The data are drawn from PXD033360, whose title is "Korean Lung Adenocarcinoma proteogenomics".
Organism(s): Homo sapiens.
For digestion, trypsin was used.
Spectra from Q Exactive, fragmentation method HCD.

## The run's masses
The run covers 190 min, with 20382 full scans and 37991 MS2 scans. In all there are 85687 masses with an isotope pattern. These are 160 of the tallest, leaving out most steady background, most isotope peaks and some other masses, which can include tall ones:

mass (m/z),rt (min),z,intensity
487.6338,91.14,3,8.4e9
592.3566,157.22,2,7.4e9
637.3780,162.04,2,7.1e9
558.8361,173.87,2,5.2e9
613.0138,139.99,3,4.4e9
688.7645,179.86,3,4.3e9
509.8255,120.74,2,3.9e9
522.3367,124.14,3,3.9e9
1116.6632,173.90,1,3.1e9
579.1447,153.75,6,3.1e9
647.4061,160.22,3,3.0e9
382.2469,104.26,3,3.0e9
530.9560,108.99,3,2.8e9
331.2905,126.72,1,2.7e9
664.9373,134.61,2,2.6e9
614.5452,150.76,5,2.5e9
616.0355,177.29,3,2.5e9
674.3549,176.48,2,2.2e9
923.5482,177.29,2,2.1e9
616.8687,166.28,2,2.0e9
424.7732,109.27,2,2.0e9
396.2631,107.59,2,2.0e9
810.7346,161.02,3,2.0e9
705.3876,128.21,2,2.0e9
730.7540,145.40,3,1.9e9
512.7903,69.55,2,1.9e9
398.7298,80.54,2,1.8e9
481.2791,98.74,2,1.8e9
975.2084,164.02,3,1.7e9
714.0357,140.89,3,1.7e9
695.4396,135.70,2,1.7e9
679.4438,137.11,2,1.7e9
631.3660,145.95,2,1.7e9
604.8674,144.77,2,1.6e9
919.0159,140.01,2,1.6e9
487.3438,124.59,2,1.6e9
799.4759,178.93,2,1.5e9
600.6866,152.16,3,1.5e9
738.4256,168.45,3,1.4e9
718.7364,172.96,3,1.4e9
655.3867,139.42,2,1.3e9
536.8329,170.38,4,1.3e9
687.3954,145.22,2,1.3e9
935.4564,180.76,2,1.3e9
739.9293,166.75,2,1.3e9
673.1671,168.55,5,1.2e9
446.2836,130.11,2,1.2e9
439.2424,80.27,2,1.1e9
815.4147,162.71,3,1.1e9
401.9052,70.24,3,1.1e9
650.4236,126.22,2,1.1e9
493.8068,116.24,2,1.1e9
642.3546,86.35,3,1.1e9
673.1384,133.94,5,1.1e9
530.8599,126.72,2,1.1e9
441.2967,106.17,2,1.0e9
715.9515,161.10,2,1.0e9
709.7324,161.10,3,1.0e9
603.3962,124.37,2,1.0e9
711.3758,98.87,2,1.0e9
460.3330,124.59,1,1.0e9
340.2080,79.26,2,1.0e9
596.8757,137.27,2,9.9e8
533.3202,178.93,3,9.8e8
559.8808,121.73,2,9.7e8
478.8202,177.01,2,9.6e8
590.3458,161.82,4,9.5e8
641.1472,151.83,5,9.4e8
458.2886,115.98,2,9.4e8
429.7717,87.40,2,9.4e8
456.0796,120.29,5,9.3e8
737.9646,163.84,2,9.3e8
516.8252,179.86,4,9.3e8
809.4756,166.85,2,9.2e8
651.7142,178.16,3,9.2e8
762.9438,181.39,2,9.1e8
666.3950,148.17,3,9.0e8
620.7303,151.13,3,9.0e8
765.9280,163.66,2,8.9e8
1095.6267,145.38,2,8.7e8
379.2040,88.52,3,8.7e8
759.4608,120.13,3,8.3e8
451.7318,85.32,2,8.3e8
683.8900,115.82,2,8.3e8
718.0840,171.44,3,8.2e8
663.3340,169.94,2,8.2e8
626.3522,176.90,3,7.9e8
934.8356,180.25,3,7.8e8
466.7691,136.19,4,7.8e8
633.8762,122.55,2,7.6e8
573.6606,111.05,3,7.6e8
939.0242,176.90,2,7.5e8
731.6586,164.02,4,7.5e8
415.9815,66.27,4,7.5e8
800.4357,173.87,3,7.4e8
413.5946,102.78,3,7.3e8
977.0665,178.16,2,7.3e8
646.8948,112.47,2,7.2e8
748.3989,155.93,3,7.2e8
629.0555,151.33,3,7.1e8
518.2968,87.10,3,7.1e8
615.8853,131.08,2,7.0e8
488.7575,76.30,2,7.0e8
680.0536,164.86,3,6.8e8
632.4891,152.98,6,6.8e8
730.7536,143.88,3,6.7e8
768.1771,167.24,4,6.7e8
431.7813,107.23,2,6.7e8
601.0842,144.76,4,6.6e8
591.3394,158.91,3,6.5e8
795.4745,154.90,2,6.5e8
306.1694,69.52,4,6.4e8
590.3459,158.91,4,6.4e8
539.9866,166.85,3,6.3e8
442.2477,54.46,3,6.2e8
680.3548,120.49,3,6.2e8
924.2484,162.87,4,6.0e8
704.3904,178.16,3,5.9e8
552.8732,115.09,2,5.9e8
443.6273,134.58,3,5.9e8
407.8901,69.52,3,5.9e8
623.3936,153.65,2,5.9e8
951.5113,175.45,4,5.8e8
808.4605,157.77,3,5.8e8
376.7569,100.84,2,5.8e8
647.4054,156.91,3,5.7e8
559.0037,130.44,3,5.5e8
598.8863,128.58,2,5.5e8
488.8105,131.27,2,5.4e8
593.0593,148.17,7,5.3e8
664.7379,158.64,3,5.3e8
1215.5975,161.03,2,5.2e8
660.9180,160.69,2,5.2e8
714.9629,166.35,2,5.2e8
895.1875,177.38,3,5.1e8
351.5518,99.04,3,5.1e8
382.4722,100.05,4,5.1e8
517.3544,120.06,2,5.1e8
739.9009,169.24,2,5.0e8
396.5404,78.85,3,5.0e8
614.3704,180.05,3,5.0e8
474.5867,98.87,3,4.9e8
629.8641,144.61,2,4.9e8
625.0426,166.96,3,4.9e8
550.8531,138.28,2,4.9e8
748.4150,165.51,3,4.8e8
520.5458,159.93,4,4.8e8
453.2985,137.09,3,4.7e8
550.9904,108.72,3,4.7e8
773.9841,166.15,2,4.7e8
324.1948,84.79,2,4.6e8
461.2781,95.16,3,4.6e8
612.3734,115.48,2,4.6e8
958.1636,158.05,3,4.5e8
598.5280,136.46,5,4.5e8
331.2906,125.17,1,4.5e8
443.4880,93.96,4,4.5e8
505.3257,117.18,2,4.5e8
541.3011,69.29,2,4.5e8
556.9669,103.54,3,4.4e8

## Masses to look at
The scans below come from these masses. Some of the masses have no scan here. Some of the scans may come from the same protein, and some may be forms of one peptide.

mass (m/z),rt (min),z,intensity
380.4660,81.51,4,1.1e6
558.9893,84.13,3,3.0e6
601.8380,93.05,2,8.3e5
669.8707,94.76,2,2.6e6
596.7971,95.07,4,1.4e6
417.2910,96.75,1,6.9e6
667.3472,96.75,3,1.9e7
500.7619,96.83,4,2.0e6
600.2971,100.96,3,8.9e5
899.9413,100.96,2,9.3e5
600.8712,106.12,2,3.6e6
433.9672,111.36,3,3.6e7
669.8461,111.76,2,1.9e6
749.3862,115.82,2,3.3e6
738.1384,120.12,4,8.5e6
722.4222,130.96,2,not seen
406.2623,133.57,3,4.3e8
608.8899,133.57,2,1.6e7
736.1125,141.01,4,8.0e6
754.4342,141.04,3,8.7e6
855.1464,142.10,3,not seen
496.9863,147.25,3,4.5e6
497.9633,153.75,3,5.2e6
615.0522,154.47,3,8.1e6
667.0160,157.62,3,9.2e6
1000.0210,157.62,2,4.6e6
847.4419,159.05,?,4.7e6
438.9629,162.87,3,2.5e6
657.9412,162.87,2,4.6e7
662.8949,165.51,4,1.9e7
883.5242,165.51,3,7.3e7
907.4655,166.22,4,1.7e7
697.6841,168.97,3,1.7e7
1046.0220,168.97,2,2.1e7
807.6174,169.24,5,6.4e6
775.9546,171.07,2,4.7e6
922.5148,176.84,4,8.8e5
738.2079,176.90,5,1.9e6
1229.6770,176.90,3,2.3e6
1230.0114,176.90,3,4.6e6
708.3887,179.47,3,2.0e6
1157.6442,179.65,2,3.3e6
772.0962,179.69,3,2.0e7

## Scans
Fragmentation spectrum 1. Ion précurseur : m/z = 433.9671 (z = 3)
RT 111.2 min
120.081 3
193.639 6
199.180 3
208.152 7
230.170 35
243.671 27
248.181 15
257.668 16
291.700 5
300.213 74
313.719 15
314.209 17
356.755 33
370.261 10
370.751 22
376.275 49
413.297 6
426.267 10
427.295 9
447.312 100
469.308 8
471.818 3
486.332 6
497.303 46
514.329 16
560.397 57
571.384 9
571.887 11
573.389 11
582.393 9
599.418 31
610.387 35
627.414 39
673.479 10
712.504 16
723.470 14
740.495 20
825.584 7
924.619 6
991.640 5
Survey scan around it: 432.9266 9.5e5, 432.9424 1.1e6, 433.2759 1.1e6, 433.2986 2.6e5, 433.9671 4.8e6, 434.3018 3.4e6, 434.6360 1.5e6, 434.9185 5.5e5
Matches: {"(tmt)-RQILIAK(tmt)": "98%"}
Source protein: DNA repair protein RAD51 homolog 2 (RAD51B, O15315)
Peak labels:
- 447.312: y2+
- 560.397: y3+
- 376.275: y1+
- 497.303: b2-NH3+
- 627.414: b3+
- 230.170: whole tag
- 610.387: b3-NH3+
- 599.418: a3+
- 370.751: b4++
- 740.495: b4+
- 314.209: b3++
- 514.329: b2+
- 712.504: a4+
- 257.668: b2++
- 723.470: b4-NH3+
- 673.479: y4+
- 427.295: b5++
- 193.639: b1++
- 486.332: a2+
- 924.619: b6+

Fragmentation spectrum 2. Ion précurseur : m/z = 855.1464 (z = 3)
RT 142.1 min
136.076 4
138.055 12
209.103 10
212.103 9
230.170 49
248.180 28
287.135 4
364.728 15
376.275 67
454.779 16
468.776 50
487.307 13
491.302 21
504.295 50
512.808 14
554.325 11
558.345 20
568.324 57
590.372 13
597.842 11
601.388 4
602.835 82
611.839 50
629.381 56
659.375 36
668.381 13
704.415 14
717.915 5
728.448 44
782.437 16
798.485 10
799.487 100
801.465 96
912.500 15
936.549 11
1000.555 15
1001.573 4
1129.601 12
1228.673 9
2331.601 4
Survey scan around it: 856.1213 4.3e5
Matches: {"(tmt)-GSLAAVAHAQSLVEAQPNVDK(tmt)": "99%"}
Source protein: 2-oxoglutarate dehydrogenase complex component E1 (OGDH, Q02218)
Peak labels:
- 799.487: b7+
- 801.465: y5+
- 602.835: b11-H2O++
- 376.275: y1+
- 568.324: b10++
- 629.381: b5+
- 468.776: b8++
- 611.839: b11++
- 504.295: b9++
- 230.170: whole tag
- 728.448: b6+
- 659.375: b12-H2O++
- 491.302: y2+
- 558.345: b4+
- 782.437: b14++
- 912.500: y6-NH3+
- 1000.555: y7+
- 704.415: y4+
- 590.372: y3+
- 668.381: b12++
- 487.307: b3+
- 1129.601: y8+
- 936.549: b8+
- 209.103: int AH
- 212.103: int PN
- 1228.673: y9+
- 717.915: b13++
- 601.388: a5+
- 287.135: int AQS

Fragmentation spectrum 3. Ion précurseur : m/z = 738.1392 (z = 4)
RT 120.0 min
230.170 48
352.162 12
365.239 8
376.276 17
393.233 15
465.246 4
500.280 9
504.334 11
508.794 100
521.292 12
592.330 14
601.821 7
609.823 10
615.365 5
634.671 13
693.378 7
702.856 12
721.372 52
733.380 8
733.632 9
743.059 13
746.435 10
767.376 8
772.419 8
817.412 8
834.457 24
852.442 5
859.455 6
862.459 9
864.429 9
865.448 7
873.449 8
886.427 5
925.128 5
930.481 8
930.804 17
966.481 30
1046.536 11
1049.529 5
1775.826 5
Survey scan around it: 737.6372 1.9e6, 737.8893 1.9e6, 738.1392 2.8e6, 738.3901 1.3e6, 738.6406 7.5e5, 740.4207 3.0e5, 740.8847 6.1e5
Matches: {"(tmt)-YQAEIPDRLVEGESDNRNQQK(tmt) as its M+2 isotope": "99%"}
Source protein: Metastasis-associated protein MTA2 (MTA2, O94776)
Peak labels:
- 508.794: y6++
- 721.372: b4+
- 230.170: whole tag
- 966.481: b15++
- 834.457: b5+
- 376.276: y1+
- 393.233: b1+
- 592.330: b3+
- 743.059: y17+++
- 634.671: y14+++
- 521.292: b2+
- 702.856: y10++
- 1046.536: b7+
- 504.334: y2+
- 609.823: y8++
- 746.435: y4+
- 733.632: parent-NH3++++ isotope
- 500.280: y6-NH3++
- 767.376: y11++
- 873.449: y13++
- 772.419: b11++
- 733.380: parent-NH3++++
- 365.239: a1+
- 865.448: b13++
- 601.821: b8++
- 693.378: a4+
- 615.365: y3-NH3+
- 852.442: y20+++

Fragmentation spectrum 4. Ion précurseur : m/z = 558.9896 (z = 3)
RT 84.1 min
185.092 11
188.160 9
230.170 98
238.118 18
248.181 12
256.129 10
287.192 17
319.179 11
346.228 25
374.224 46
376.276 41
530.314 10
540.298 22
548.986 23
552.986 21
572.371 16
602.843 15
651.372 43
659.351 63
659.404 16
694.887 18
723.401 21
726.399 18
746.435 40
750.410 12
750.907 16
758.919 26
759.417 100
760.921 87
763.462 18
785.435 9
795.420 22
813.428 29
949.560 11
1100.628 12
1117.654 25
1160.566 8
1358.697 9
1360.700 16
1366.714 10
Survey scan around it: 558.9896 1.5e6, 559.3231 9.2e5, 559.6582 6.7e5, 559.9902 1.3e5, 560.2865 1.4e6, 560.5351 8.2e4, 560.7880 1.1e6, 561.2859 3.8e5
Matches: {"(tmt)-GSPSPASVSSGRK(tmt)": "99%"}
Source protein: Serine/threonine-protein kinase A-Raf (ARAF, P10398)
Peak labels:
- 230.170: whole tag
- 374.224: b2+
- 651.372: y11++
- 376.276: y1+
- 746.435: y5-NH3+
- 813.428: b7+
- 1117.654: y9+
- 346.228: a2+
- 540.298: b4-H2O+
- 795.420: b7-H2O+
- 552.986: parent-H2O+++
- 763.462: y5+
- 694.887: y12++
- 238.118: int SPA-H2O
- 726.399: b6+
- 287.192: b1+
- 572.371: y3-NH3+
- 659.404: y4-NH3+
- 602.843: y10++
- 1100.628: y9-NH3+
- 949.560: y7+
- 185.092: int SP
- 256.129: int SPA
- 785.435: a7+

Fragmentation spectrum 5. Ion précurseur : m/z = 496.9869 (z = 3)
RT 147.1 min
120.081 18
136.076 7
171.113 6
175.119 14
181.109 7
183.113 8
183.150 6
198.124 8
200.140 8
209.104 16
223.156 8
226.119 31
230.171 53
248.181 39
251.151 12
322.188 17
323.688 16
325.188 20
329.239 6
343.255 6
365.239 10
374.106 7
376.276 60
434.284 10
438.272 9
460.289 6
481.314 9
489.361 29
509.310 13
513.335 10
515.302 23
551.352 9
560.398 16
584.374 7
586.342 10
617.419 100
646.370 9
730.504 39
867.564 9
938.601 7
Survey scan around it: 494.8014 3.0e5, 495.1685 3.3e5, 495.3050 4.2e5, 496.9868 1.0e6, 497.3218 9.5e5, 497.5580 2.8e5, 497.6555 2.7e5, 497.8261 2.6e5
Matches: {"LPQVLAHLGALK(tmt)": "99%"}
Source protein: Queuosine 5'-phosphate N-glycosylase/hydrolase (QNG1, Q5T6V5)
Peak labels:
- 617.419: y4+
- 376.276: y1+
- 230.171: whole tag
- 730.504: y5+
- 226.119: int PQ
- 489.361: y2+
- 325.188: int PQV
- 322.188: int LAH
- 209.104: int AH
- 560.398: y3+
- 509.310: int PQVLA
- 251.151: int HL
- 434.284: y6++
- 438.272: b4+
- 646.370: int PQVLAH
- 867.564: y6+
- 551.352: b5+
- 198.124: int PQ-CO
- 223.156: int HL-CO
- 181.109: int AH-CO
- 938.601: y7+
- 183.150: a2+
- 171.113: int LG

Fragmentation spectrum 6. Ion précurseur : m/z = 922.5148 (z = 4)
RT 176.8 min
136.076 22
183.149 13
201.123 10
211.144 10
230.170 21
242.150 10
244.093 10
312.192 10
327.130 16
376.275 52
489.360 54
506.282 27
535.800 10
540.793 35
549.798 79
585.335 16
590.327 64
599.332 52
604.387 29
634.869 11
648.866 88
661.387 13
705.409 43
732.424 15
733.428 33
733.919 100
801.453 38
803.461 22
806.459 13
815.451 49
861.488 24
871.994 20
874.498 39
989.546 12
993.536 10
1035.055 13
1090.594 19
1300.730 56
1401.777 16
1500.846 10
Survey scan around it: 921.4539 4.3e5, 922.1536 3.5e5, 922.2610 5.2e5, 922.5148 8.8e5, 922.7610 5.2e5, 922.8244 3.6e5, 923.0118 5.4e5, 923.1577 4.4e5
Matches: {"(tmt)-FNAVAAAHSVVLGYLQDTVVTPLTQQEDIK(tmt) as its M+1 isotope": "99%"}
Source protein: Exocyst complex component 4 (EXOC4, Q96A65)
Peak labels:
- 733.919: b13++
- 648.866: b11++
- 549.798: b9++
- 590.327: b10-H2O++
- 1300.730: y9+
- 489.360: y2+
- 376.275: y1+
- 599.332: b10++
- 815.451: b14++
- 705.409: b12++
- 874.498: b7+
- 540.793: b9-H2O++
- 733.428: y4+
- 604.387: y3+
- 506.282: b8++
- 861.488: y5+
- 136.076: immonium Y
- 803.461: b6+
- 230.170: whole tag
- 871.994: b15++
- 1090.594: y7+
- 1401.777: y10+
- 732.424: b5+
- 183.149: int PL-CO
- 1035.055: b18-H2O++
- 661.387: b4+
- 989.546: y6+
- 242.150: int LQ
- 1500.846: y11+
- 201.123: int TV
- 244.093: int QD
- 993.536: b17++
- 211.144: int PL
- 312.192: int TPL

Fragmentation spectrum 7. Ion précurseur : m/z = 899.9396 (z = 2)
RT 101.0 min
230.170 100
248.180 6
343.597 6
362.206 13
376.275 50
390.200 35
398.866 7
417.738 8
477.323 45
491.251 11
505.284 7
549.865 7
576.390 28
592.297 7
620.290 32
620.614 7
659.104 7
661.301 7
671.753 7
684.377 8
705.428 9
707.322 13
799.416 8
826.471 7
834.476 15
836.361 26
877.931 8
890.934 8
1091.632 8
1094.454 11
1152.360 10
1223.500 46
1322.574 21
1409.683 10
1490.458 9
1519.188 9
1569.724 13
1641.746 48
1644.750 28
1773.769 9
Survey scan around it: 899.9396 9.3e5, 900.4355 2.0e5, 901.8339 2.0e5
Matches: {"(tmt)-C(cam)TESEEEEVTK(tmt)": "99%"}
Source protein: Ubiquitin carboxyl-terminal hydrolase 14 (USP14, P54578)
Peak labels:
- 230.170: whole tag
- 376.275: y1+
- 1223.500: b8+
- 477.323: y2+
- 390.200: b1+
- 620.290: b3+
- 576.390: y3+
- 836.361: b5+
- 1322.574: b9+
- 834.476: y5+
- 362.206: a1+
- 707.322: b4+
- 1094.454: b7+
- 491.251: b2+
- 1409.683: y10+
- 705.428: y4+
- 890.934: parent-H2O++
- 417.738: y5++
- 592.297: a3+

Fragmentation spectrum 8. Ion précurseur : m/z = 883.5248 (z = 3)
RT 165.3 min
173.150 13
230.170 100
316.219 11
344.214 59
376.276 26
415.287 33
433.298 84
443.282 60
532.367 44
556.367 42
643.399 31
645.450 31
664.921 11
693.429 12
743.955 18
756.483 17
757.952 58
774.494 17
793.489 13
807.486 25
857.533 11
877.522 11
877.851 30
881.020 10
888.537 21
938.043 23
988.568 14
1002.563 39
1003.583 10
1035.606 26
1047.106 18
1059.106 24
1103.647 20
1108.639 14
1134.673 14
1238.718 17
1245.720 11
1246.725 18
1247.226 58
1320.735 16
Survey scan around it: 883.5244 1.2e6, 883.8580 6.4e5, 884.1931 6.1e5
Matches: {"(tmt)-NVLSLTNK(tmt)GEVFNELVGK(tmt)": "99%"}
Source protein: Integrin beta-1 (ITGB1, P05556)
Peak labels:
- 230.170: whole tag
- 433.298: y2+
- 443.282: b2+
- 344.214: b1+
- 757.952: b10++
- 532.367: y3+
- 556.367: b3+
- 1002.563: b14++
- 415.287: a2+
- 645.450: y4+
- 643.399: b4+
- 877.851: parent-NH3+++
- 1035.606: y7+
- 376.276: y1+
- 807.486: b11++
- 1059.106: b15++
- 938.043: b13++
- 888.537: y6+
- 1103.647: y16++
- 1047.106: y15++
- 774.494: y5+
- 756.483: b5+
- 1320.735: y10+
- 1134.673: y8+
- 1108.639: b16++
- 693.429: b9++
- 877.522: parent-H2O+++
- 857.533: b6+
- 664.921: b8++
- 316.219: a1+
- 881.020: b12++
- 1003.583: y14++

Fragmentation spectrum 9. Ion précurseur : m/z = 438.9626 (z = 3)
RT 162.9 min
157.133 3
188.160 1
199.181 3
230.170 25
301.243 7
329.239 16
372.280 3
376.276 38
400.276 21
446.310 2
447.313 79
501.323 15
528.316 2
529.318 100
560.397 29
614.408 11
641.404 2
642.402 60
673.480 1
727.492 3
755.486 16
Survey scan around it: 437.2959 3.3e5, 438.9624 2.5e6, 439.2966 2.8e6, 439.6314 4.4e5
Matches: {"(tmt)-VAELLLAK(tmt)": "99%"}
Source protein: Queuosine 5'-phosphate N-glycosylase/hydrolase (QNG1, Q5T6V5)
Peak labels:
- 529.318: b3+
- 447.313: y2+
- 642.402: b4+
- 376.276: y1+
- 560.397: y3+
- 230.170: whole tag
- 400.276: b2+
- 329.239: b1+
- 755.486: b5+
- 501.323: a3+
- 614.408: a4+
- 301.243: a1+
- 727.492: a5+
- 372.280: a2+
- 673.480: y4+

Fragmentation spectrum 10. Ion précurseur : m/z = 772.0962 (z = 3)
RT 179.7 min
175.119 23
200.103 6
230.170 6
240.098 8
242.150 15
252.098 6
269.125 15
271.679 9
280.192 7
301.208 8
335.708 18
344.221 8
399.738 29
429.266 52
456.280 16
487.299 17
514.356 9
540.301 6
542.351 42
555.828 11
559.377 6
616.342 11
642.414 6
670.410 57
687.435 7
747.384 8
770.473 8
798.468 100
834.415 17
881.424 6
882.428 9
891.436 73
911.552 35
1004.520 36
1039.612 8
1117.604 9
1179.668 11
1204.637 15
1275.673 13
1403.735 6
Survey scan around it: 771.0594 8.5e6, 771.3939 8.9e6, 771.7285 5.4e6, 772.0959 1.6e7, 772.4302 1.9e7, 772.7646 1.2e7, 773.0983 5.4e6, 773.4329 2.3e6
Matches: {"(tmt)-AQLQQIQASLLGSMEQALR": "99%"}
Source protein: Hexokinase-3 (HK3, P52790)
Peak labels:
- 798.468: b5+
- 891.436: y8+
- 670.410: b4+
- 429.266: b2+
- 542.351: b3+
- 1004.520: y9+
- 911.552: b6+
- 175.119: y1+
- 834.415: y7+
- 487.299: y4+
- 242.150: int QL
- 1204.637: y11+
- 1275.673: y12+
- 1179.668: b9-H2O+
- 616.342: y5+
- 514.356: a3+
- 1117.604: y10+
- 1039.612: b7+
- 301.208: b1+
- 770.473: a5+
- 747.384: y6+
- 230.170: whole tag
- 1403.735: y13+
- 200.103: int QA
- 642.414: a4+

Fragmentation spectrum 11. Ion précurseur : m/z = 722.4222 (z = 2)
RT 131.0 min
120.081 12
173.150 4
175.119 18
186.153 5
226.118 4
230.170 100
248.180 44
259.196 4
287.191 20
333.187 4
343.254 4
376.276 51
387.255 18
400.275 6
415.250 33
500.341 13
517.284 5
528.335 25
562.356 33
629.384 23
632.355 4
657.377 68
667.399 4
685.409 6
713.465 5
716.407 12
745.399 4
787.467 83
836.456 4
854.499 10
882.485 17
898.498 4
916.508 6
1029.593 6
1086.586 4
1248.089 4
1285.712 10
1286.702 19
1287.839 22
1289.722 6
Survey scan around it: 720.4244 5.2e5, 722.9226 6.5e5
Matches: {"(tmt)-GQLEPQWK(tmt)": "99%"}
Source protein: Polyamine deacetylase HDAC10 (HDAC10, Q969S8)
Peak labels:
- 230.170: whole tag
- 787.467: y4+
- 657.377: b4+
- 376.276: y1+
- 562.356: y2+
- 415.250: b2+
- 528.335: b3+
- 629.384: a4+
- 287.191: b1+
- 387.255: a2+
- 882.485: b6+
- 500.341: a3+
- 854.499: a6+
- 1029.593: y6+
- 916.508: y5+
- 259.196: a1+
- 898.498: y5-H2O+
- 226.118: int PQ

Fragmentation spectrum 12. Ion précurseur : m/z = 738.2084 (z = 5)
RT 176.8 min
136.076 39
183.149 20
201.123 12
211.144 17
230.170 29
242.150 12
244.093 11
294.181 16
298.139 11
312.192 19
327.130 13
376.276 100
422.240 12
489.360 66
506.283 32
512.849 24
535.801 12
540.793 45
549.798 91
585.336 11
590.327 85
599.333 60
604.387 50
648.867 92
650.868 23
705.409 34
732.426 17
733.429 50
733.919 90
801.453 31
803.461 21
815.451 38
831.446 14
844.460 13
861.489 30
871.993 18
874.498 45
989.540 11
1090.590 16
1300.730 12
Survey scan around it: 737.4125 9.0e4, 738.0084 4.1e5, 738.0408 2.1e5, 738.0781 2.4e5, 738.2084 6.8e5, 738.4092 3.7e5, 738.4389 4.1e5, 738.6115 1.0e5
Matches: {"(tmt)-FNAVAAAHSVVLGYLQDTVVTPLTQQEDIK(tmt) as its M+1 isotope": "95%", "(tmt)-FNAVAAAHSVVLGYLQ(deam)DTVVTPLTQQEDIK(tmt)": "5%"}
A deamidated peptide is hard to tell from a heavier isotope of the unmodified one.
Source protein: Exocyst complex component 4 (EXOC4, Q96A65)
Peak labels under the best match:
- 376.276: y1+
- 648.867: b11++
- 549.798: b9++
- 733.919: b13++
- 590.327: b10-H2O++
- 489.360: y2+
- 599.333: b10++
- 604.387: y3+
- 733.429: y4+
- 874.498: b7+
- 540.793: b9-H2O++
- 136.076: immonium Y
- 815.451: b14++
- 705.409: b12++
- 506.283: b8++
- 861.489: y5+
- 230.170: whole tag
- 650.868: y9++
- 803.461: b6+
- 183.149: int PL-CO
- 312.192: int TPL
- 871.993: b15++
- 211.144: int PL
- 732.426: b5+
- 294.181: y3-NH3++
- 1090.590: y7+
- 844.460: y5-NH3+
- 201.123: int TV
- 422.240: y5-H2O++
- 242.150: int LQ
- 1300.730: y9+
- 989.540: y6+
- 244.093: int QD

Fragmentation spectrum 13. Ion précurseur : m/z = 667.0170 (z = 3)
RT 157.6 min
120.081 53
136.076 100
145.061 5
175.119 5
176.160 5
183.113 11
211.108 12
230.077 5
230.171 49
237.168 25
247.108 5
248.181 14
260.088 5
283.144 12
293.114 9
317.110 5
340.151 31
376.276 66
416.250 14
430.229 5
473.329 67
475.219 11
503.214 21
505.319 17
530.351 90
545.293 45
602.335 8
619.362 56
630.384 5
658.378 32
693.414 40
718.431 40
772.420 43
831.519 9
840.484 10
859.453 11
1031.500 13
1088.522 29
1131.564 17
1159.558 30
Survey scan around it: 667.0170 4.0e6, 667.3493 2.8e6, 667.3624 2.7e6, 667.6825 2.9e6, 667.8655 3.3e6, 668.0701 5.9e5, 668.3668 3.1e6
Matches: {"(tmt)-WELNSGDGAFYGPK(tmt)": "99%"}
Source protein: Threonine--tRNA ligase 1, cytoplasmic (TARS1, P26639)
Peak labels:
- 136.076: immonium Y
- 530.351: y3+
- 473.329: y2+
- 376.276: y1+
- 120.081: immonium F
- 230.171: whole tag
- 545.293: b2+
- 772.420: b4+
- 693.414: y4+
- 658.378: b3+
- 1159.558: b9+
- 1088.522: b8+
- 237.168: y2++
- 1131.564: a9+
- 416.250: b1+
- 1031.500: b7+
- 859.453: b5+
- 840.484: y5+
- 230.077: int GDG
- 317.110: int SGDG
- 260.088: int SGD
- 630.384: a3+
- 145.061: int SG

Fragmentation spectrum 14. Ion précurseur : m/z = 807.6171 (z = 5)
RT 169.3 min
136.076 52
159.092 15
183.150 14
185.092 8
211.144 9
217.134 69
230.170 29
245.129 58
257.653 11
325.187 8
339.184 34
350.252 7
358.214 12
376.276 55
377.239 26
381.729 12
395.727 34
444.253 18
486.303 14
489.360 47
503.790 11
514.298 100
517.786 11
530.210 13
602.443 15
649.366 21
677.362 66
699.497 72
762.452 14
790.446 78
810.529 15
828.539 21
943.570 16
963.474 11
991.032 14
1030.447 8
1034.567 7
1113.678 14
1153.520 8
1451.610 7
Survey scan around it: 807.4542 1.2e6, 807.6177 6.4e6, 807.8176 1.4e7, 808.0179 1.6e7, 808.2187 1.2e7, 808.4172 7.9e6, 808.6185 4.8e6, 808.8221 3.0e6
Matches: {"(tmt)-FHYLPFLPSTEDVYDC(cam)RVEHWGLDEPLLK(tmt)": "99%"}
Source protein: HLA class II histocompatibility antigen, DR alpha chain (HLA-DRA, P01903)
Peak labels:
- 514.298: b2+
- 790.446: b4+
- 699.497: y4+
- 217.134: int PF-CO
- 677.362: b3+
- 245.129: int PF
- 376.276: y1+
- 136.076: immonium Y
- 489.360: y2+
- 395.727: b4++
- 339.184: b3++
- 230.170: whole tag
- 377.239: b1+
- 649.366: a3+
- 828.539: y5+
- 444.253: b5++
- 943.570: y6+
- 602.443: y3+
- 159.092: immonium W
- 810.529: y5-H2O+
- 991.032: y14++
- 183.150: int LP-CO
- 1113.678: y8+
- 486.303: a2+
- 762.452: a4+
- 530.210: int PSTED
- 358.214: int LPF
- 517.786: b6++
- 257.653: b2++
- 211.144: int LP
- 185.092: int PS
- 350.252: y4++
- 1034.567: b6+

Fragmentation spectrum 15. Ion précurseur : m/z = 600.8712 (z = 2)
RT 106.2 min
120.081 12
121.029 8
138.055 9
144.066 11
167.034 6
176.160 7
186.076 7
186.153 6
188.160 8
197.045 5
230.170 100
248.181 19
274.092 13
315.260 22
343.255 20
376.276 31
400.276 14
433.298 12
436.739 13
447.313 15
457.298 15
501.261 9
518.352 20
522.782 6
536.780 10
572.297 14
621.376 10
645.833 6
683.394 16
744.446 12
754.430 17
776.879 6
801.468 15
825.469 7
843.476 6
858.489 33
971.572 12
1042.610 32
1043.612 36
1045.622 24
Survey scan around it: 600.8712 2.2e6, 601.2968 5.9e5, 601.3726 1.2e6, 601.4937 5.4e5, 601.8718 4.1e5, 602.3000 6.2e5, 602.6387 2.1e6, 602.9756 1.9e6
Matches: {"(tmt)-LGGPEAAK(tmt)": "99%"}
Source protein: Heat shock protein beta-1 (HSPB1, P04792)
Peak labels:
- 230.170: whole tag
- 858.489: y7+
- 376.276: y1+
- 315.260: a1+
- 343.255: b1+
- 518.352: y3+
- 754.430: b6+
- 683.394: b5+
- 457.298: b3+
- 801.468: y6+
- 447.313: y2+
- 400.276: b2+
- 744.446: y5+
- 825.469: b7+

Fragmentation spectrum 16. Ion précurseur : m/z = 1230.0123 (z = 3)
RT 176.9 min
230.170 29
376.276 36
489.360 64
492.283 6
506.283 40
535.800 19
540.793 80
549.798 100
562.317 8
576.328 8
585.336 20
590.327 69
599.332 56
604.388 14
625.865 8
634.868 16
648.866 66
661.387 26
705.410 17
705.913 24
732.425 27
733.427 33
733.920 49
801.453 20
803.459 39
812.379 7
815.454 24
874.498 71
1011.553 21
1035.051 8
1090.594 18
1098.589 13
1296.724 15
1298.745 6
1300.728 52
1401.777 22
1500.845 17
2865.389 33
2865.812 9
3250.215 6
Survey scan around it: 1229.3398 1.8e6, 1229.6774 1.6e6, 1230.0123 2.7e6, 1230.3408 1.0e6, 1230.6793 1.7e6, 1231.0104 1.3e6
Matches: {"(tmt)-FNAVAAAHSVVLGYLQDTVVTPLTQQEDIK(tmt) as its M+2 isotope": "98%"}
Source protein: Exocyst complex component 4 (EXOC4, Q96A65)
Peak labels:
- 549.798: b9++
- 540.793: b9-H2O++
- 874.498: b7+
- 590.327: b10-H2O++
- 648.866: b11++
- 489.360: y2+
- 599.332: b10++
- 1300.728: y9+
- 733.920: b13++
- 506.283: b8++
- 803.459: b6+
- 376.276: y1+
- 733.427: y4+
- 230.170: whole tag
- 732.425: b5+
- 661.387: b4+
- 705.913: b12++ isotope
- 815.454: b14++
- 1401.777: y10+
- 1011.553: b8+
- 1090.594: y7+
- 1500.845: y11+
- 705.410: b12++
- 1296.724: b11+
- 604.388: y3+
- 1098.589: b9+
- 1035.051: b18-H2O++
- 562.317: b3+

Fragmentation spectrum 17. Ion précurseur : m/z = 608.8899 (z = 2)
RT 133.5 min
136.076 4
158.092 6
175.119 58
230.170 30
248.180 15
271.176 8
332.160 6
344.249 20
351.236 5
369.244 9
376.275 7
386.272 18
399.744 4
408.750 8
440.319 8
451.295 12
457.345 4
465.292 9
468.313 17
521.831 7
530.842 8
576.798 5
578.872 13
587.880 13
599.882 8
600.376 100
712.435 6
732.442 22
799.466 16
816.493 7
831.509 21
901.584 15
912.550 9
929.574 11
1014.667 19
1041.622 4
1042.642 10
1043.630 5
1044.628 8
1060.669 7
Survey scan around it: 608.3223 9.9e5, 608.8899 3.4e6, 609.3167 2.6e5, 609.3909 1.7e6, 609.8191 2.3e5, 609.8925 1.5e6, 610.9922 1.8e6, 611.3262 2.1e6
Matches: {"(tmt)-RVPFSLLR": "98%"}
Source protein: Heat shock protein beta-1 (HSPB1, P04792)
Peak labels:
- 600.376: parent-NH3++
- 175.119: y1+
- 230.170: whole tag
- 732.442: y6+
- 831.509: y7+
- 386.272: b1+
- 468.313: b2-NH3+
- 799.466: b5-NH3+
- 901.584: a6+
- 929.574: b6+
- 465.292: b6++
- 912.550: b6-NH3+
- 408.750: b5++
- 599.882: parent-H2O++
- 271.176: y2-NH3+
- 816.493: b5+
- 521.831: b7++
- 712.435: b4-NH3+
- 158.092: y1-NH3+
- 332.160: int PFS
- 399.744: b5-H2O++
- 457.345: a2+

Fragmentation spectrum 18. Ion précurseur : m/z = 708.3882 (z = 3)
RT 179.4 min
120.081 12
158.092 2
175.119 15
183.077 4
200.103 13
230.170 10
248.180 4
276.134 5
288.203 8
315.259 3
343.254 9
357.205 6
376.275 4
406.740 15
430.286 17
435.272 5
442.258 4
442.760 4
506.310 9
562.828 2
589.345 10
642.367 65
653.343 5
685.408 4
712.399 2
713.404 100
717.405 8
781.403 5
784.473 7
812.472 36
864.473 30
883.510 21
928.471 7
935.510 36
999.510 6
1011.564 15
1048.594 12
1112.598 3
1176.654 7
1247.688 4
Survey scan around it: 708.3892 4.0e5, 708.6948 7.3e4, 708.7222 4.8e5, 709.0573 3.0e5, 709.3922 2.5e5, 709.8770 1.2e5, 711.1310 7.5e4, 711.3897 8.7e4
Matches: {"(tmt)-LSPDAVAQLAFQM(ox)AFLR": "99%"}
Source protein: Carnitine O-palmitoyltransferase 2, mitochondrial (CPT2, P23786)
Peak labels:
- 713.404: b5+
- 642.367: b4+
- 935.510: y8-CH4SO+
- 812.472: b6+
- 864.473: y7-CH4SO+
- 883.510: b7+
- 430.286: b2+
- 175.119: y1+
- 1011.564: b8+
- 200.103: int AQ
- 120.081: immonium F
- 1048.594: y9-CH4SO+
- 589.345: y5-CH4SO+
- 230.170: whole tag
- 506.310: y4+
- 343.254: b1+
- 717.405: y6-CH4SO+
- 288.203: y2+
- 1176.654: y10-CH4SO+
- 784.473: a6+
- 928.471: y7+
- 999.510: y8+
- 781.403: y6+
- 653.343: y5+
- 435.272: y3+
- 276.134: int FQ
- 1247.688: y11-CH4SO+
- 685.408: a5+
- 1112.598: y9+
- 315.259: a1+
- 158.092: y1-NH3+

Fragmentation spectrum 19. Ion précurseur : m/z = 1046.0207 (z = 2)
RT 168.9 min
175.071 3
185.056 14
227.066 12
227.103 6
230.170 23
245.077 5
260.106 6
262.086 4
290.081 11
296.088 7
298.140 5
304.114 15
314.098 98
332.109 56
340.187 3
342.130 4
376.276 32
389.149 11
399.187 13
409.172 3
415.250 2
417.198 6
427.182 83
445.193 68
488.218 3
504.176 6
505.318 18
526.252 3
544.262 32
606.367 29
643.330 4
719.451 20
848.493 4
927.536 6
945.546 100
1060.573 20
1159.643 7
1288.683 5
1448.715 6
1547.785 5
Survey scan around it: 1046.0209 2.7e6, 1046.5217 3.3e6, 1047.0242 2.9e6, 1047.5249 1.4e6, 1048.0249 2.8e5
Matches: {"(ac)-SDSLVVC(cam)EVDPELTEK(tmt)": "99%"}
Source protein: Glia maturation factor gamma (GMFG, O60234)
Peak labels:
- 945.546: y6+
- 314.098: b3-H2O+
- 427.182: b4-H2O+
- 445.193: b4+
- 332.109: b3+
- 544.262: b5+
- 376.276: y1+
- 606.367: y3+
- 230.170: whole tag
- 1060.573: y7+
- 719.451: y4+
- 505.318: y2+
- 304.114: a3+
- 227.066: b2-H2O+
- 290.081: int C(cam)E
- 389.149: int VC(cam)E
- 1159.643: y8+
- 417.198: a4+
- 1448.715: y10+
- 927.536: y6-H2O+
- 260.106: int VC(cam)
- 504.176: int C(cam)EVD
- 227.103: int PE
- 1547.785: y11+
- 245.077: b2+
- 1288.683: y9+
- 643.330: b6+
- 848.493: y5+
- 262.086: int C(cam)E-CO
- 342.130: int DPE
- 340.187: int PEL
- 526.252: b5-H2O+
- 488.218: int VVC(cam)E

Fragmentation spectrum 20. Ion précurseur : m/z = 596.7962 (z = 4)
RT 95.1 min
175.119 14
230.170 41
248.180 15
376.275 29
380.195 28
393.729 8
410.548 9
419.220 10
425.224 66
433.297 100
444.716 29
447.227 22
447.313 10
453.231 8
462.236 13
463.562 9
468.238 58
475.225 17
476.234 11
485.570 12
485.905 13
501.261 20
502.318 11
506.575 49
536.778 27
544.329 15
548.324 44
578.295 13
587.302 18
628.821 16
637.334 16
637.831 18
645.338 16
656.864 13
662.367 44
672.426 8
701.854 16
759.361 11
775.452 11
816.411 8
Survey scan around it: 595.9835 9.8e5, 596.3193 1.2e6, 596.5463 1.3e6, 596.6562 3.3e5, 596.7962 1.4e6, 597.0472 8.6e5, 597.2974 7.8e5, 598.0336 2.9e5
Matches: {"(tmt)-EREDEIATM(ox)EC(cam)INN(deam)GK(tmt)": "90%"}
Source protein: 4-trimethylaminobutyraldehyde dehydrogenase (ALDH9A1, P49189)
Peak labels:
- 433.297: y2+
- 662.367: y4+
- 548.324: y3+
- 230.170: whole tag
- 376.275: y1+
- 444.716: b5++
- 380.195: b4++
- 536.778: b7++
- 501.261: b6++
- 587.302: b8++
- 645.338: y4-NH3+
- 578.295: b8-H2O++
- 775.452: y5+

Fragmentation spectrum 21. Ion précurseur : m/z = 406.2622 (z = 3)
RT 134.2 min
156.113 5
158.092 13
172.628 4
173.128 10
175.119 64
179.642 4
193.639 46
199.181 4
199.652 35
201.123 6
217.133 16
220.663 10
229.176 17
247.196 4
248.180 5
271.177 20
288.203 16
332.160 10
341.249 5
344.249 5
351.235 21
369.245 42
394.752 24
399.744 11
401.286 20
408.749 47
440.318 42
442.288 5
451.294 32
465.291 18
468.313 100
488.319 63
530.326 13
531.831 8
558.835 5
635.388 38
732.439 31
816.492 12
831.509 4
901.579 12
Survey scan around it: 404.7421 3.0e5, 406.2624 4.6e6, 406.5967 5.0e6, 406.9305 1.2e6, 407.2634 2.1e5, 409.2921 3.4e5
Same neutral mass as scan 17, at another charge. Shared peaks include that scan's b5+, b5++, b6++, y1+, y6+ and y7+.
Matches: {"(tmt)-RVPFSLLR": "99%"}
Source protein: Heat shock protein beta-1 (HSPB1, P04792)
Peak labels:
- 468.313: b2-NH3+
- 175.119: y1+
- 488.319: y4+
- 408.749: b5++
- 193.639: b1++
- 635.388: y5+
- 732.439: y6+
- 401.286: y3+
- 271.177: y2-NH3+
- 465.291: b6++
- 288.203: y2+
- 158.092: y1-NH3+
- 816.492: b5+
- 399.744: b5-H2O++
- 173.128: int SL-CO
- 332.160: int PFS
- 201.123: int SL
- 831.509: y7+

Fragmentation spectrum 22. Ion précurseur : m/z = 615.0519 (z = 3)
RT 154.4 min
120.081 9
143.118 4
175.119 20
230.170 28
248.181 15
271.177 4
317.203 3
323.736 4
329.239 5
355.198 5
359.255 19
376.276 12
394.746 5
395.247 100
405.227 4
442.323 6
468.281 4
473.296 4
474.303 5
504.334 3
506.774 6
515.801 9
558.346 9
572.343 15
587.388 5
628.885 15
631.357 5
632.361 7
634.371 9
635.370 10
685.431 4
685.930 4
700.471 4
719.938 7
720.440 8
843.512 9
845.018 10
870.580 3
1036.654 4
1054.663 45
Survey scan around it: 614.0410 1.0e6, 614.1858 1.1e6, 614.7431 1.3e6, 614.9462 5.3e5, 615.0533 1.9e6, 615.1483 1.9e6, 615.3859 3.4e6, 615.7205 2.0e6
Matches: {"(tmt)-SK(tmt)DPSGLLISVIR": "99%"}
Source protein: Exocyst complex component 4 (EXOC4, Q96A65)
Peak labels:
- 395.247: b3++
- 1054.663: y10+
- 230.170: whole tag
- 175.119: y1+
- 572.343: b7++
- 628.885: b8++
- 515.801: b6++
- 720.440: b10-H2O++ isotope
- 719.938: b10-H2O++
- 474.303: y4+
- 587.388: y5+
- 355.198: int PSGL
- 468.281: int PSGLL
- 1036.654: y10-H2O+
- 271.177: y2-NH3+
- 700.471: y6+
- 685.930: b9++ isotope
- 685.431: b9++
- 473.296: int K(tmt)D
- 317.203: b1+
- 870.580: y8+

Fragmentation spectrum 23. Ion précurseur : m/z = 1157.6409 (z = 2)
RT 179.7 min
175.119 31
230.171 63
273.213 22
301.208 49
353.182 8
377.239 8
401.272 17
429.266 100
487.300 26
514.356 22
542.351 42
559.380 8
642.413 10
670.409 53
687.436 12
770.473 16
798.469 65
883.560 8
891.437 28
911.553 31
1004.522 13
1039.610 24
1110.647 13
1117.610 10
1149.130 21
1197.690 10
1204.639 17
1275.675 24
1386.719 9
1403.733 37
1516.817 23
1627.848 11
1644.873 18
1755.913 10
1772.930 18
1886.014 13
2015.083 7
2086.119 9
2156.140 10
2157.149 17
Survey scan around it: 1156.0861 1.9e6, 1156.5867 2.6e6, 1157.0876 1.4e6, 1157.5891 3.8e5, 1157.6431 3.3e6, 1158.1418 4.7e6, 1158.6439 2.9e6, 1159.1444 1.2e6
The same neutral mass as scan 10, in a different charge state and at about the same time. The peaks in common include scan 10's y1+, y4+, y8+, y9+, y10+, y11+, y12+ and y13+.
Matches: {"(tmt)-AQLQQIQASLLGSMEQALR": "99%"}
Source protein: Hexokinase-3 (HK3, P52790)
Peak labels:
- 429.266: b2+
- 798.469: b5+
- 230.171: whole tag
- 670.409: b4+
- 301.208: b1+
- 542.351: b3+
- 1403.733: y13+
- 911.553: b6+
- 175.119: y1+
- 891.437: y8+
- 487.300: y4+
- 1039.610: b7+
- 1275.675: y12+
- 1516.817: y14+
- 273.213: a1+
- 514.356: a3+
- 1149.130: parent-NH3++
- 1772.930: y16+
- 1644.873: y15+
- 401.272: a2+
- 1204.639: y11+
- 770.473: a5+
- 1886.014: y17+
- 1004.522: y9+
- 1110.647: b8+
- 1627.848: y15-NH3+
- 1755.913: y16-NH3+
- 1117.610: y10+
- 1197.690: b9+
- 642.413: a4+
- 1386.719: y13-NH3+
- 883.560: a6+

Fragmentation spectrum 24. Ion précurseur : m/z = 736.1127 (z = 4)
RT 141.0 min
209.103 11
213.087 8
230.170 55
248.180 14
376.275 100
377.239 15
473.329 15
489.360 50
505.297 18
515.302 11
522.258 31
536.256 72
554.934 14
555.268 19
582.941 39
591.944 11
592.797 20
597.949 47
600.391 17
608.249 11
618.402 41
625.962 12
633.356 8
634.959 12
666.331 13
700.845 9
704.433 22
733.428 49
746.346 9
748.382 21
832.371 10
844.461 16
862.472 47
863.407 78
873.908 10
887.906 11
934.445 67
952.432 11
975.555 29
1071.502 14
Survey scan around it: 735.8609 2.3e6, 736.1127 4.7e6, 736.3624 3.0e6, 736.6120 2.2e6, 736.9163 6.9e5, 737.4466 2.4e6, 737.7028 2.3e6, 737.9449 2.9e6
Matches: {"(tmt)-FQQDDAHIFC(cam)AM(ox)EQIEDEIK(tmt)": "90%"}
Source protein: Threonine--tRNA ligase 1, cytoplasmic (TARS1, P26639)
Peak labels:
- 376.275: y1+
- 863.407: b5+
- 536.256: b7++
- 934.445: b6+
- 230.170: whole tag
- 489.360: y2+
- 733.428: y4+
- 862.472: y5+
- 618.402: y3+
- 975.555: y6+
- 748.382: b4+
- 592.797: b8++
- 505.297: b2+
- 600.391: y3-H2O+
- 844.461: y5-H2O+
- 377.239: b1+
- 1071.502: b7+
- 666.331: b9++
- 209.103: int AH
- 746.346: b10++
- 633.356: b3+

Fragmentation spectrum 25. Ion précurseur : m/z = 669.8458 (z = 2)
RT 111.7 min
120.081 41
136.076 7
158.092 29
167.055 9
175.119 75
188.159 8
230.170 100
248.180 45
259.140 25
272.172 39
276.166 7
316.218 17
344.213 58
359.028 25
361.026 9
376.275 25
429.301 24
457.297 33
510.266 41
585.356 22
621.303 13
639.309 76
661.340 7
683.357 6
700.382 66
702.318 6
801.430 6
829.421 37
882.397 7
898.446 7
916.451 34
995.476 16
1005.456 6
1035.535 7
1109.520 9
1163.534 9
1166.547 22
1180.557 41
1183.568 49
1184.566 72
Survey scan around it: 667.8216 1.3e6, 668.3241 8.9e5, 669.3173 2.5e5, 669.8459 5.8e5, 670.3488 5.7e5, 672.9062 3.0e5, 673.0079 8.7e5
Matches: {"(tmt)-NLQDESFTR": "99%"}
Source protein: Prohibitin-2 (PHB2, Q99623)
Peak labels:
- 230.170: whole tag
- 639.309: y5+
- 175.119: y1+
- 700.382: b4+
- 344.213: b1+
- 510.266: y4+
- 120.081: immonium F
- 829.421: b5+
- 916.451: b6+
- 457.297: b2+
- 158.092: y1-NH3+
- 259.140: y2-NH3+
- 429.301: a2+
- 585.356: b3+
- 316.218: a1+
- 995.476: y8+
- 621.303: y5-H2O+
- 898.446: b6-H2O+
- 276.166: y2+
- 882.397: y7+
- 801.430: a5+
- 683.357: b4-NH3+

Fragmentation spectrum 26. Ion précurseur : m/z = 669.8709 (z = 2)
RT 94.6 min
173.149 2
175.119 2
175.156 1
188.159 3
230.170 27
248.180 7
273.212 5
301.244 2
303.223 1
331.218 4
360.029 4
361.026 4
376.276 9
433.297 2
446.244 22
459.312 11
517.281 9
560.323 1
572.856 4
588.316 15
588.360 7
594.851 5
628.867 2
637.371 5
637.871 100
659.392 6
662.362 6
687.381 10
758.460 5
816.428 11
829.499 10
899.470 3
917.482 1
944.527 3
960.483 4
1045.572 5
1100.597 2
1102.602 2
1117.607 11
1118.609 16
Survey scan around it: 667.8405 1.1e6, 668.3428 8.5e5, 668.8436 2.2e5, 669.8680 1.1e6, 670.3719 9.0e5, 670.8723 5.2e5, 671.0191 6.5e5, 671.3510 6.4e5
Matches: {"(tmt)-TDAAVEM(ox)K(tmt)": "99%"}
Source protein: Drebrin (DBN1, Q16643)
Peak labels:
- 637.871: parent-CH4SO++
- 230.170: whole tag
- 446.244: b2+
- 588.316: b4+
- 816.428: b6+
- 459.312: y2-CH4SO+
- 687.381: b5+
- 829.499: y6-CH4SO+
- 517.281: b3+
- 376.276: y1+
- 659.392: a5+
- 758.460: y5-CH4SO+
- 331.218: b1+
- 944.527: y7-CH4SO+
- 899.470: b7-CH4SO+
- 560.323: a4+
- 303.223: a1+

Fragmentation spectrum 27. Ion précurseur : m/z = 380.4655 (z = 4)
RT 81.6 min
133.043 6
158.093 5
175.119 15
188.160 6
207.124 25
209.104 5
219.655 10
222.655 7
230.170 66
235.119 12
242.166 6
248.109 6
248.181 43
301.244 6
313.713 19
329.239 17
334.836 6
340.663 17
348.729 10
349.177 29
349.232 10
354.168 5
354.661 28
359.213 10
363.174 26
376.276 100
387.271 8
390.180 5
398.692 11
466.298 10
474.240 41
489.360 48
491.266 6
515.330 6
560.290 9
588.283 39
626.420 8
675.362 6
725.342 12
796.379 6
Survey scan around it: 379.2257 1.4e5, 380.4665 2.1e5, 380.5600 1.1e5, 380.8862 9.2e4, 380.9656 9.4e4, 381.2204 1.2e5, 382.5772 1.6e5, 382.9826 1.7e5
Matches: {"(tmt)-EDNHAPHLK(tmt)": "99%"}
Source protein: Myotubularin-related protein 13 (SBF2, Q86WG5)
Peak labels:
- 376.276: y1+
- 230.170: whole tag
- 489.360: y2+
- 474.240: b2+
- 588.283: b3+
- 354.661: b4-NH3++
- 363.174: b4++
- 207.124: int PH-CO
- 313.713: y3++
- 235.119: int PH
- 725.342: b4+
- 398.692: b5++
- 359.213: b1+
- 560.290: a3+
- 626.420: y3+
- 796.379: b5+
- 354.168: b4-H2O++
- 209.104: int HA
- 390.180: b5-NH3++

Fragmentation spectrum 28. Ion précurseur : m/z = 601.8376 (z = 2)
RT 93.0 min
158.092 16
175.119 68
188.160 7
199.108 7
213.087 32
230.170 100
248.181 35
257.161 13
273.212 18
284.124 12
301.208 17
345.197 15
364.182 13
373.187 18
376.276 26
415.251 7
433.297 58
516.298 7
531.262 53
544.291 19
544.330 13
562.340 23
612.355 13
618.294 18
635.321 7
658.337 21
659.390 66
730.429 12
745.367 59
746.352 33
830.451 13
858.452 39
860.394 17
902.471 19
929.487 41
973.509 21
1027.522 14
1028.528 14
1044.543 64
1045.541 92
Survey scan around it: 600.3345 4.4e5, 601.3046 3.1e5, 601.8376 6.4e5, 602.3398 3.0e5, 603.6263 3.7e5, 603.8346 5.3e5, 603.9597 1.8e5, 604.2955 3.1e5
Matches: {"(tmt)-ANENSLAVR": "99%"}
Source protein: LIM domain and actin-binding protein 1 (LIMA1, Q9UHB6)
Peak labels:
- 230.170: whole tag
- 175.119: y1+
- 659.390: y6+
- 745.367: b5+
- 929.487: b7+
- 858.452: b6+
- 658.337: b4+
- 544.291: b3+
- 902.471: y8+
- 273.212: a1+
- 301.208: b1+
- 158.092: y1-NH3+
- 257.161: y2-NH3+
- 516.298: a3+
- 415.251: b2+

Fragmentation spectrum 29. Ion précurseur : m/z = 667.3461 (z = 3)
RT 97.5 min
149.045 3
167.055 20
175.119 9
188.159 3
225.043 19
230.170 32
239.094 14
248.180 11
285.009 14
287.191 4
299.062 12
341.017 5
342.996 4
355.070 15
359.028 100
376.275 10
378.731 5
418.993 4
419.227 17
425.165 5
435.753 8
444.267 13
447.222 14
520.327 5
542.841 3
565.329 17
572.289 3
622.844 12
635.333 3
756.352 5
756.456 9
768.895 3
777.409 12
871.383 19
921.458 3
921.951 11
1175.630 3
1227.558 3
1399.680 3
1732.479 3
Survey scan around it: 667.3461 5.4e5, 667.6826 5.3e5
Matches: {"(tmt)-GC(cam)PPDDIENPRGSK(tmt)": "99%"}
Source protein: Integrin beta-1 (ITGB1, P05556)
Peak labels:
- 230.170: whole tag
- 871.383: b6+
- 565.329: y8++
- 419.227: a2+
- 447.222: b2+
- 444.267: y6++
- 622.844: y9++
- 777.409: y12++
- 376.275: y1+
- 756.456: y5-NH3+
- 435.753: y6-NH3++
- 756.352: b5+
- 378.731: y5-NH3++
- 520.327: y3+
- 425.165: int PPDD
- 287.191: b1+
- 1227.558: b9+
- 768.895: y12-NH3++

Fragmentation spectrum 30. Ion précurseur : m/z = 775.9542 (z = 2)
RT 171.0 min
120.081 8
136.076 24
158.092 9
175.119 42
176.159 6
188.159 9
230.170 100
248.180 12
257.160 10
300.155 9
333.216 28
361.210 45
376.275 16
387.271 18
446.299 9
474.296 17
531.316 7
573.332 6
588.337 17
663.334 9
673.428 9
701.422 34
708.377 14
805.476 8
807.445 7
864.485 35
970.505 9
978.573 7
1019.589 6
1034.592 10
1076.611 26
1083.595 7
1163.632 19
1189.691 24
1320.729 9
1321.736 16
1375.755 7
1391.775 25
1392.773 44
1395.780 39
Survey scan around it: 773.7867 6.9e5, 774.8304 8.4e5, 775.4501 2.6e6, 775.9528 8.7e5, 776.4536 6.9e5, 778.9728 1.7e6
Matches: {"(tmt)-MIGGLYLGELVR as its M+1 isotope": "99%"}
Source protein: Hexokinase-3 (HK3, P52790)
Peak labels:
- 230.170: whole tag
- 361.210: b1+
- 175.119: y1+
- 864.485: b6+
- 701.422: b5+
- 333.216: a1+
- 1076.611: y10+
- 136.076: immonium Y
- 1189.691: y11+
- 1163.632: b9+
- 387.271: y3+
- 474.296: b2+
- 588.337: b4+
- 257.160: y2-NH3+
- 1034.592: b8+
- 300.155: int LGE
- 446.299: a2+
- 673.428: a5+
- 158.092: y1-NH3+
- 531.316: b3+
- 1019.589: y9+
- 573.332: y5+

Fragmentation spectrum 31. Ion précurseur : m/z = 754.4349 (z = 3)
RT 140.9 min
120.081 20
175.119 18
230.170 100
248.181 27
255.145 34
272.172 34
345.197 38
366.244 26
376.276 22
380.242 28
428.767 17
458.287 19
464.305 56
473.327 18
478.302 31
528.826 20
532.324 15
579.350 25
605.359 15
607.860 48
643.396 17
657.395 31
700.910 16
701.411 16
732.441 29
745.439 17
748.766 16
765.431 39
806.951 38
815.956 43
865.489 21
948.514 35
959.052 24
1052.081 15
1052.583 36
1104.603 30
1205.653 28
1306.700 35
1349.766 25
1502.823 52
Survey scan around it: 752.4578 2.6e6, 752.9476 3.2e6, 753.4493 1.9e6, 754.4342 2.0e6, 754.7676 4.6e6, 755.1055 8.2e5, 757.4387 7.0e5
Matches: {"(tmt)-N(deam)GK(tmt)PVTTGVSETVFLPR": "99%"}
Source protein: HLA class II histocompatibility antigen, DR alpha chain (HLA-DRA, P01903)
Peak labels:
- 230.170: whole tag
- 1502.823: y14+
- 607.860: b8++
- 815.956: b12++
- 765.431: b11++
- 806.951: b12-H2O++
- 345.197: b1+
- 948.514: y8+
- 1306.700: y12+
- 272.172: y2+
- 255.145: y2-NH3+
- 478.302: b5++
- 657.395: b9++
- 1104.603: y10+
- 732.441: y6+
- 380.242: b3++
- 1205.653: y11+
- 579.350: b7++
- 959.052: y16++
- 865.489: b13++
- 120.081: immonium F
- 528.826: b6++
- 175.119: y1+
- 428.767: b4++
- 701.411: b10++ isotope
- 700.910: b10++
- 748.766: parent-NH3+++
- 532.324: y4+

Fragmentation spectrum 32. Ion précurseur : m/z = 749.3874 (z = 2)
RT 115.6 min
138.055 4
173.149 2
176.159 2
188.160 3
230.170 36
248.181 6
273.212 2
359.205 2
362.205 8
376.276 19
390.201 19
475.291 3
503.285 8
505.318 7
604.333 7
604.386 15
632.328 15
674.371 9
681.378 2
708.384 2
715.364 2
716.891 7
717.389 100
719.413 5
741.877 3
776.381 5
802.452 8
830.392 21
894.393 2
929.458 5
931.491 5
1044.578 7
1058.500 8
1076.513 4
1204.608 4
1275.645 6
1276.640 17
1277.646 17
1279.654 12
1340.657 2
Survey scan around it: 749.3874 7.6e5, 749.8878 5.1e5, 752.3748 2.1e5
Matches: {"(tmt)-C(cam)LEM(ox)DVEK(tmt)": "99%"}
Source protein: Serine/threonine-protein kinase PAK 2 (PAK2, Q13177) (or a close relative)
Peak labels:
- 717.389: parent-CH4SO++
- 230.170: whole tag
- 830.392: b5-CH4SO+
- 390.201: b1+
- 376.276: y1+
- 632.328: b3+
- 604.386: y3+
- 802.452: y5-CH4SO+
- 362.205: a1+
- 503.285: b2+
- 1058.500: b7-CH4SO+
- 1044.578: y7-CH4SO+
- 604.333: a3+
- 505.318: y2+
- 719.413: y4+
- 931.491: y6-CH4SO+
- 929.458: b6-CH4SO+
- 475.291: a2+
- 715.364: b4-CH4SO+
- 894.393: b5+

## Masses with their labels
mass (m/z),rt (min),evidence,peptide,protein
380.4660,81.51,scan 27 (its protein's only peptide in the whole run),(tmt)-EDNHAPHLK(tmt),SBF2 (rests on one peptide)
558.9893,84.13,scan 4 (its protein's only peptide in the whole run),(tmt)-GSPSPASVSSGRK(tmt),ARAF (rests on one peptide)
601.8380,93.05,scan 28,(tmt)-ANENSLAVR,LIMA1
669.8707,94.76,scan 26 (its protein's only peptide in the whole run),(tmt)-TDAAVEM(ox)K(tmt),DBN1 (rests on one peptide)
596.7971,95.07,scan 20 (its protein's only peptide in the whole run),(tmt)-EREDEIATM(ox)EC(cam)INN(deam)GK(tmt),ALDH9A1 (rests on one peptide)
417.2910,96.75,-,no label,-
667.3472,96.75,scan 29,(tmt)-GC(cam)PPDDIENPRGSK(tmt),ITGB1
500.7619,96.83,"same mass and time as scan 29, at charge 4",(tmt)-GC(cam)PPDDIENPRGSK(tmt),ITGB1
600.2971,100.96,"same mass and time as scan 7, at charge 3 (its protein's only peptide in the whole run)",(tmt)-C(cam)TESEEEEVTK(tmt),USP14 (rests on one peptide)
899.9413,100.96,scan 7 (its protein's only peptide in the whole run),(tmt)-C(cam)TESEEEEVTK(tmt),USP14 (rests on one peptide)
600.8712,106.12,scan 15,(tmt)-LGGPEAAK(tmt),HSPB1
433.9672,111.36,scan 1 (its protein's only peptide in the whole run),(tmt)-RQILIAK(tmt),RAD51B (rests on one peptide)
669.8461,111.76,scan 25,(tmt)-NLQDESFTR,PHB2
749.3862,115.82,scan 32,(tmt)-C(cam)LEM(ox)DVEK(tmt),PAK2 (or a close relative)
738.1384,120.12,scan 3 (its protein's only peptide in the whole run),(tmt)-YQAEIPDRLVEGESDNRNQQK(tmt) as its M+2 isotope,MTA2 (rests on one peptide)
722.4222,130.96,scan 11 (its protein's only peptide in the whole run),(tmt)-GQLEPQWK(tmt),HDAC10 (rests on one peptide)
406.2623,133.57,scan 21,(tmt)-RVPFSLLR,HSPB1
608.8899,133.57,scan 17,(tmt)-RVPFSLLR,HSPB1
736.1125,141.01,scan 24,(tmt)-FQQDDAHIFC(cam)AM(ox)EQIEDEIK(tmt),TARS1
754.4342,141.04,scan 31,(tmt)-N(deam)GK(tmt)PVTTGVSETVFLPR,HLA-DRA
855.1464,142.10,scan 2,(tmt)-GSLAAVAHAQSLVEAQPNVDK(tmt),OGDH
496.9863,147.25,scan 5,LPQVLAHLGALK(tmt),QNG1
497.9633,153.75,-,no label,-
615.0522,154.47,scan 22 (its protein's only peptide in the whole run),(tmt)-SK(tmt)DPSGLLISVIR,EXOC4 (rests on one peptide)
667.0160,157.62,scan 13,(tmt)-WELNSGDGAFYGPK(tmt),TARS1
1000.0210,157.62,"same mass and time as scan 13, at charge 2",(tmt)-WELNSGDGAFYGPK(tmt),TARS1
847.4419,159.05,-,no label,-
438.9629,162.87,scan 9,(tmt)-VAELLLAK(tmt),QNG1
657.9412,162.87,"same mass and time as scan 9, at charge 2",(tmt)-VAELLLAK(tmt),QNG1
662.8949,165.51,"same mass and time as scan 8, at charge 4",(tmt)-NVLSLTNK(tmt)GEVFNELVGK(tmt),ITGB1
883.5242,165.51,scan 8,(tmt)-NVLSLTNK(tmt)GEVFNELVGK(tmt),ITGB1
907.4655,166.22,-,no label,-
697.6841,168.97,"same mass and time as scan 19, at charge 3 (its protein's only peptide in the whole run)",(ac)-SDSLVVC(cam)EVDPELTEK(tmt),GMFG (rests on one peptide)
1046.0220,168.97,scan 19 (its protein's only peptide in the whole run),(ac)-SDSLVVC(cam)EVDPELTEK(tmt),GMFG (rests on one peptide)
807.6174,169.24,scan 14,(tmt)-FHYLPFLPSTEDVYDC(cam)RVEHWGLDEPLLK(tmt),HLA-DRA
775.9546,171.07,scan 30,(tmt)-MIGGLYLGELVR as its M+1 isotope,HK3
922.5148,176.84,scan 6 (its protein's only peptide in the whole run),(tmt)-FNAVAAAHSVVLGYLQDTVVTPLTQQEDIK(tmt) as its M+1 isotope,EXOC4 (rests on one peptide)
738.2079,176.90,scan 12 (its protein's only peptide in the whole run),(tmt)-FNAVAAAHSVVLGYLQDTVVTPLTQQEDIK(tmt) as its M+1 isotope,EXOC4 (rests on one peptide)
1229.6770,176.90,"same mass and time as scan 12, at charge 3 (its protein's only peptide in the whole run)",(tmt)-FNAVAAAHSVVLGYLQDTVVTPLTQQEDIK(tmt) as its M+1 isotope,EXOC4 (rests on one peptide)
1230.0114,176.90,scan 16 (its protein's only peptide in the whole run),(tmt)-FNAVAAAHSVVLGYLQDTVVTPLTQQEDIK(tmt) as its M+2 isotope,EXOC4 (rests on one peptide)
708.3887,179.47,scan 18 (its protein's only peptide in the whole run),(tmt)-LSPDAVAQLAFQM(ox)AFLR,CPT2 (rests on one peptide)
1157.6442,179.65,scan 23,(tmt)-AQLQQIQASLLGSMEQALR,HK3
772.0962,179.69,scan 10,(tmt)-AQLQQIQASLLGSMEQALR,HK3

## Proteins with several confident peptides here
- Scans 5 and 9: 2 peptides of Queuosine 5'-phosphate N-glycosylase/hydrolase (QNG1, Q5T6V5). These scans cover residues 31-38 and 242-253 of its 341 residues.
- Scans 6, 12, 16 and 22: 2 peptides of Exocyst complex component 4 (EXOC4, Q96A65). These scans cover residues 17-29 and 349-378 of its 974 residues.
- Scans 8 and 29: 2 peptides of Integrin beta-1 (ITGB1, P05556). These scans cover residues 74-87 and 221-238 of its 798 residues.
- Scans 10, 23 and 30: 2 peptides of Hexokinase-3 (HK3, P52790). These scans cover residues 45-63 and 309-320 of its 923 residues.
- Scans 13 and 24: 2 peptides of Threonine--tRNA ligase 1, cytoplasmic (TARS1, P26639). These scans cover residues 458-477 and 530-543 of its 723 residues.
- Scans 14 and 31: 2 peptides of HLA class II histocompatibility antigen, DR alpha chain (HLA-DRA, P01903). These scans cover residues 149-165 and 173-201 of its 254 residues.
- Scans 15, 17 and 21: 2 peptides of Heat shock protein beta-1 (HSPB1, P04792). These scans cover residues 5-12 and 191-198 of its 205 residues.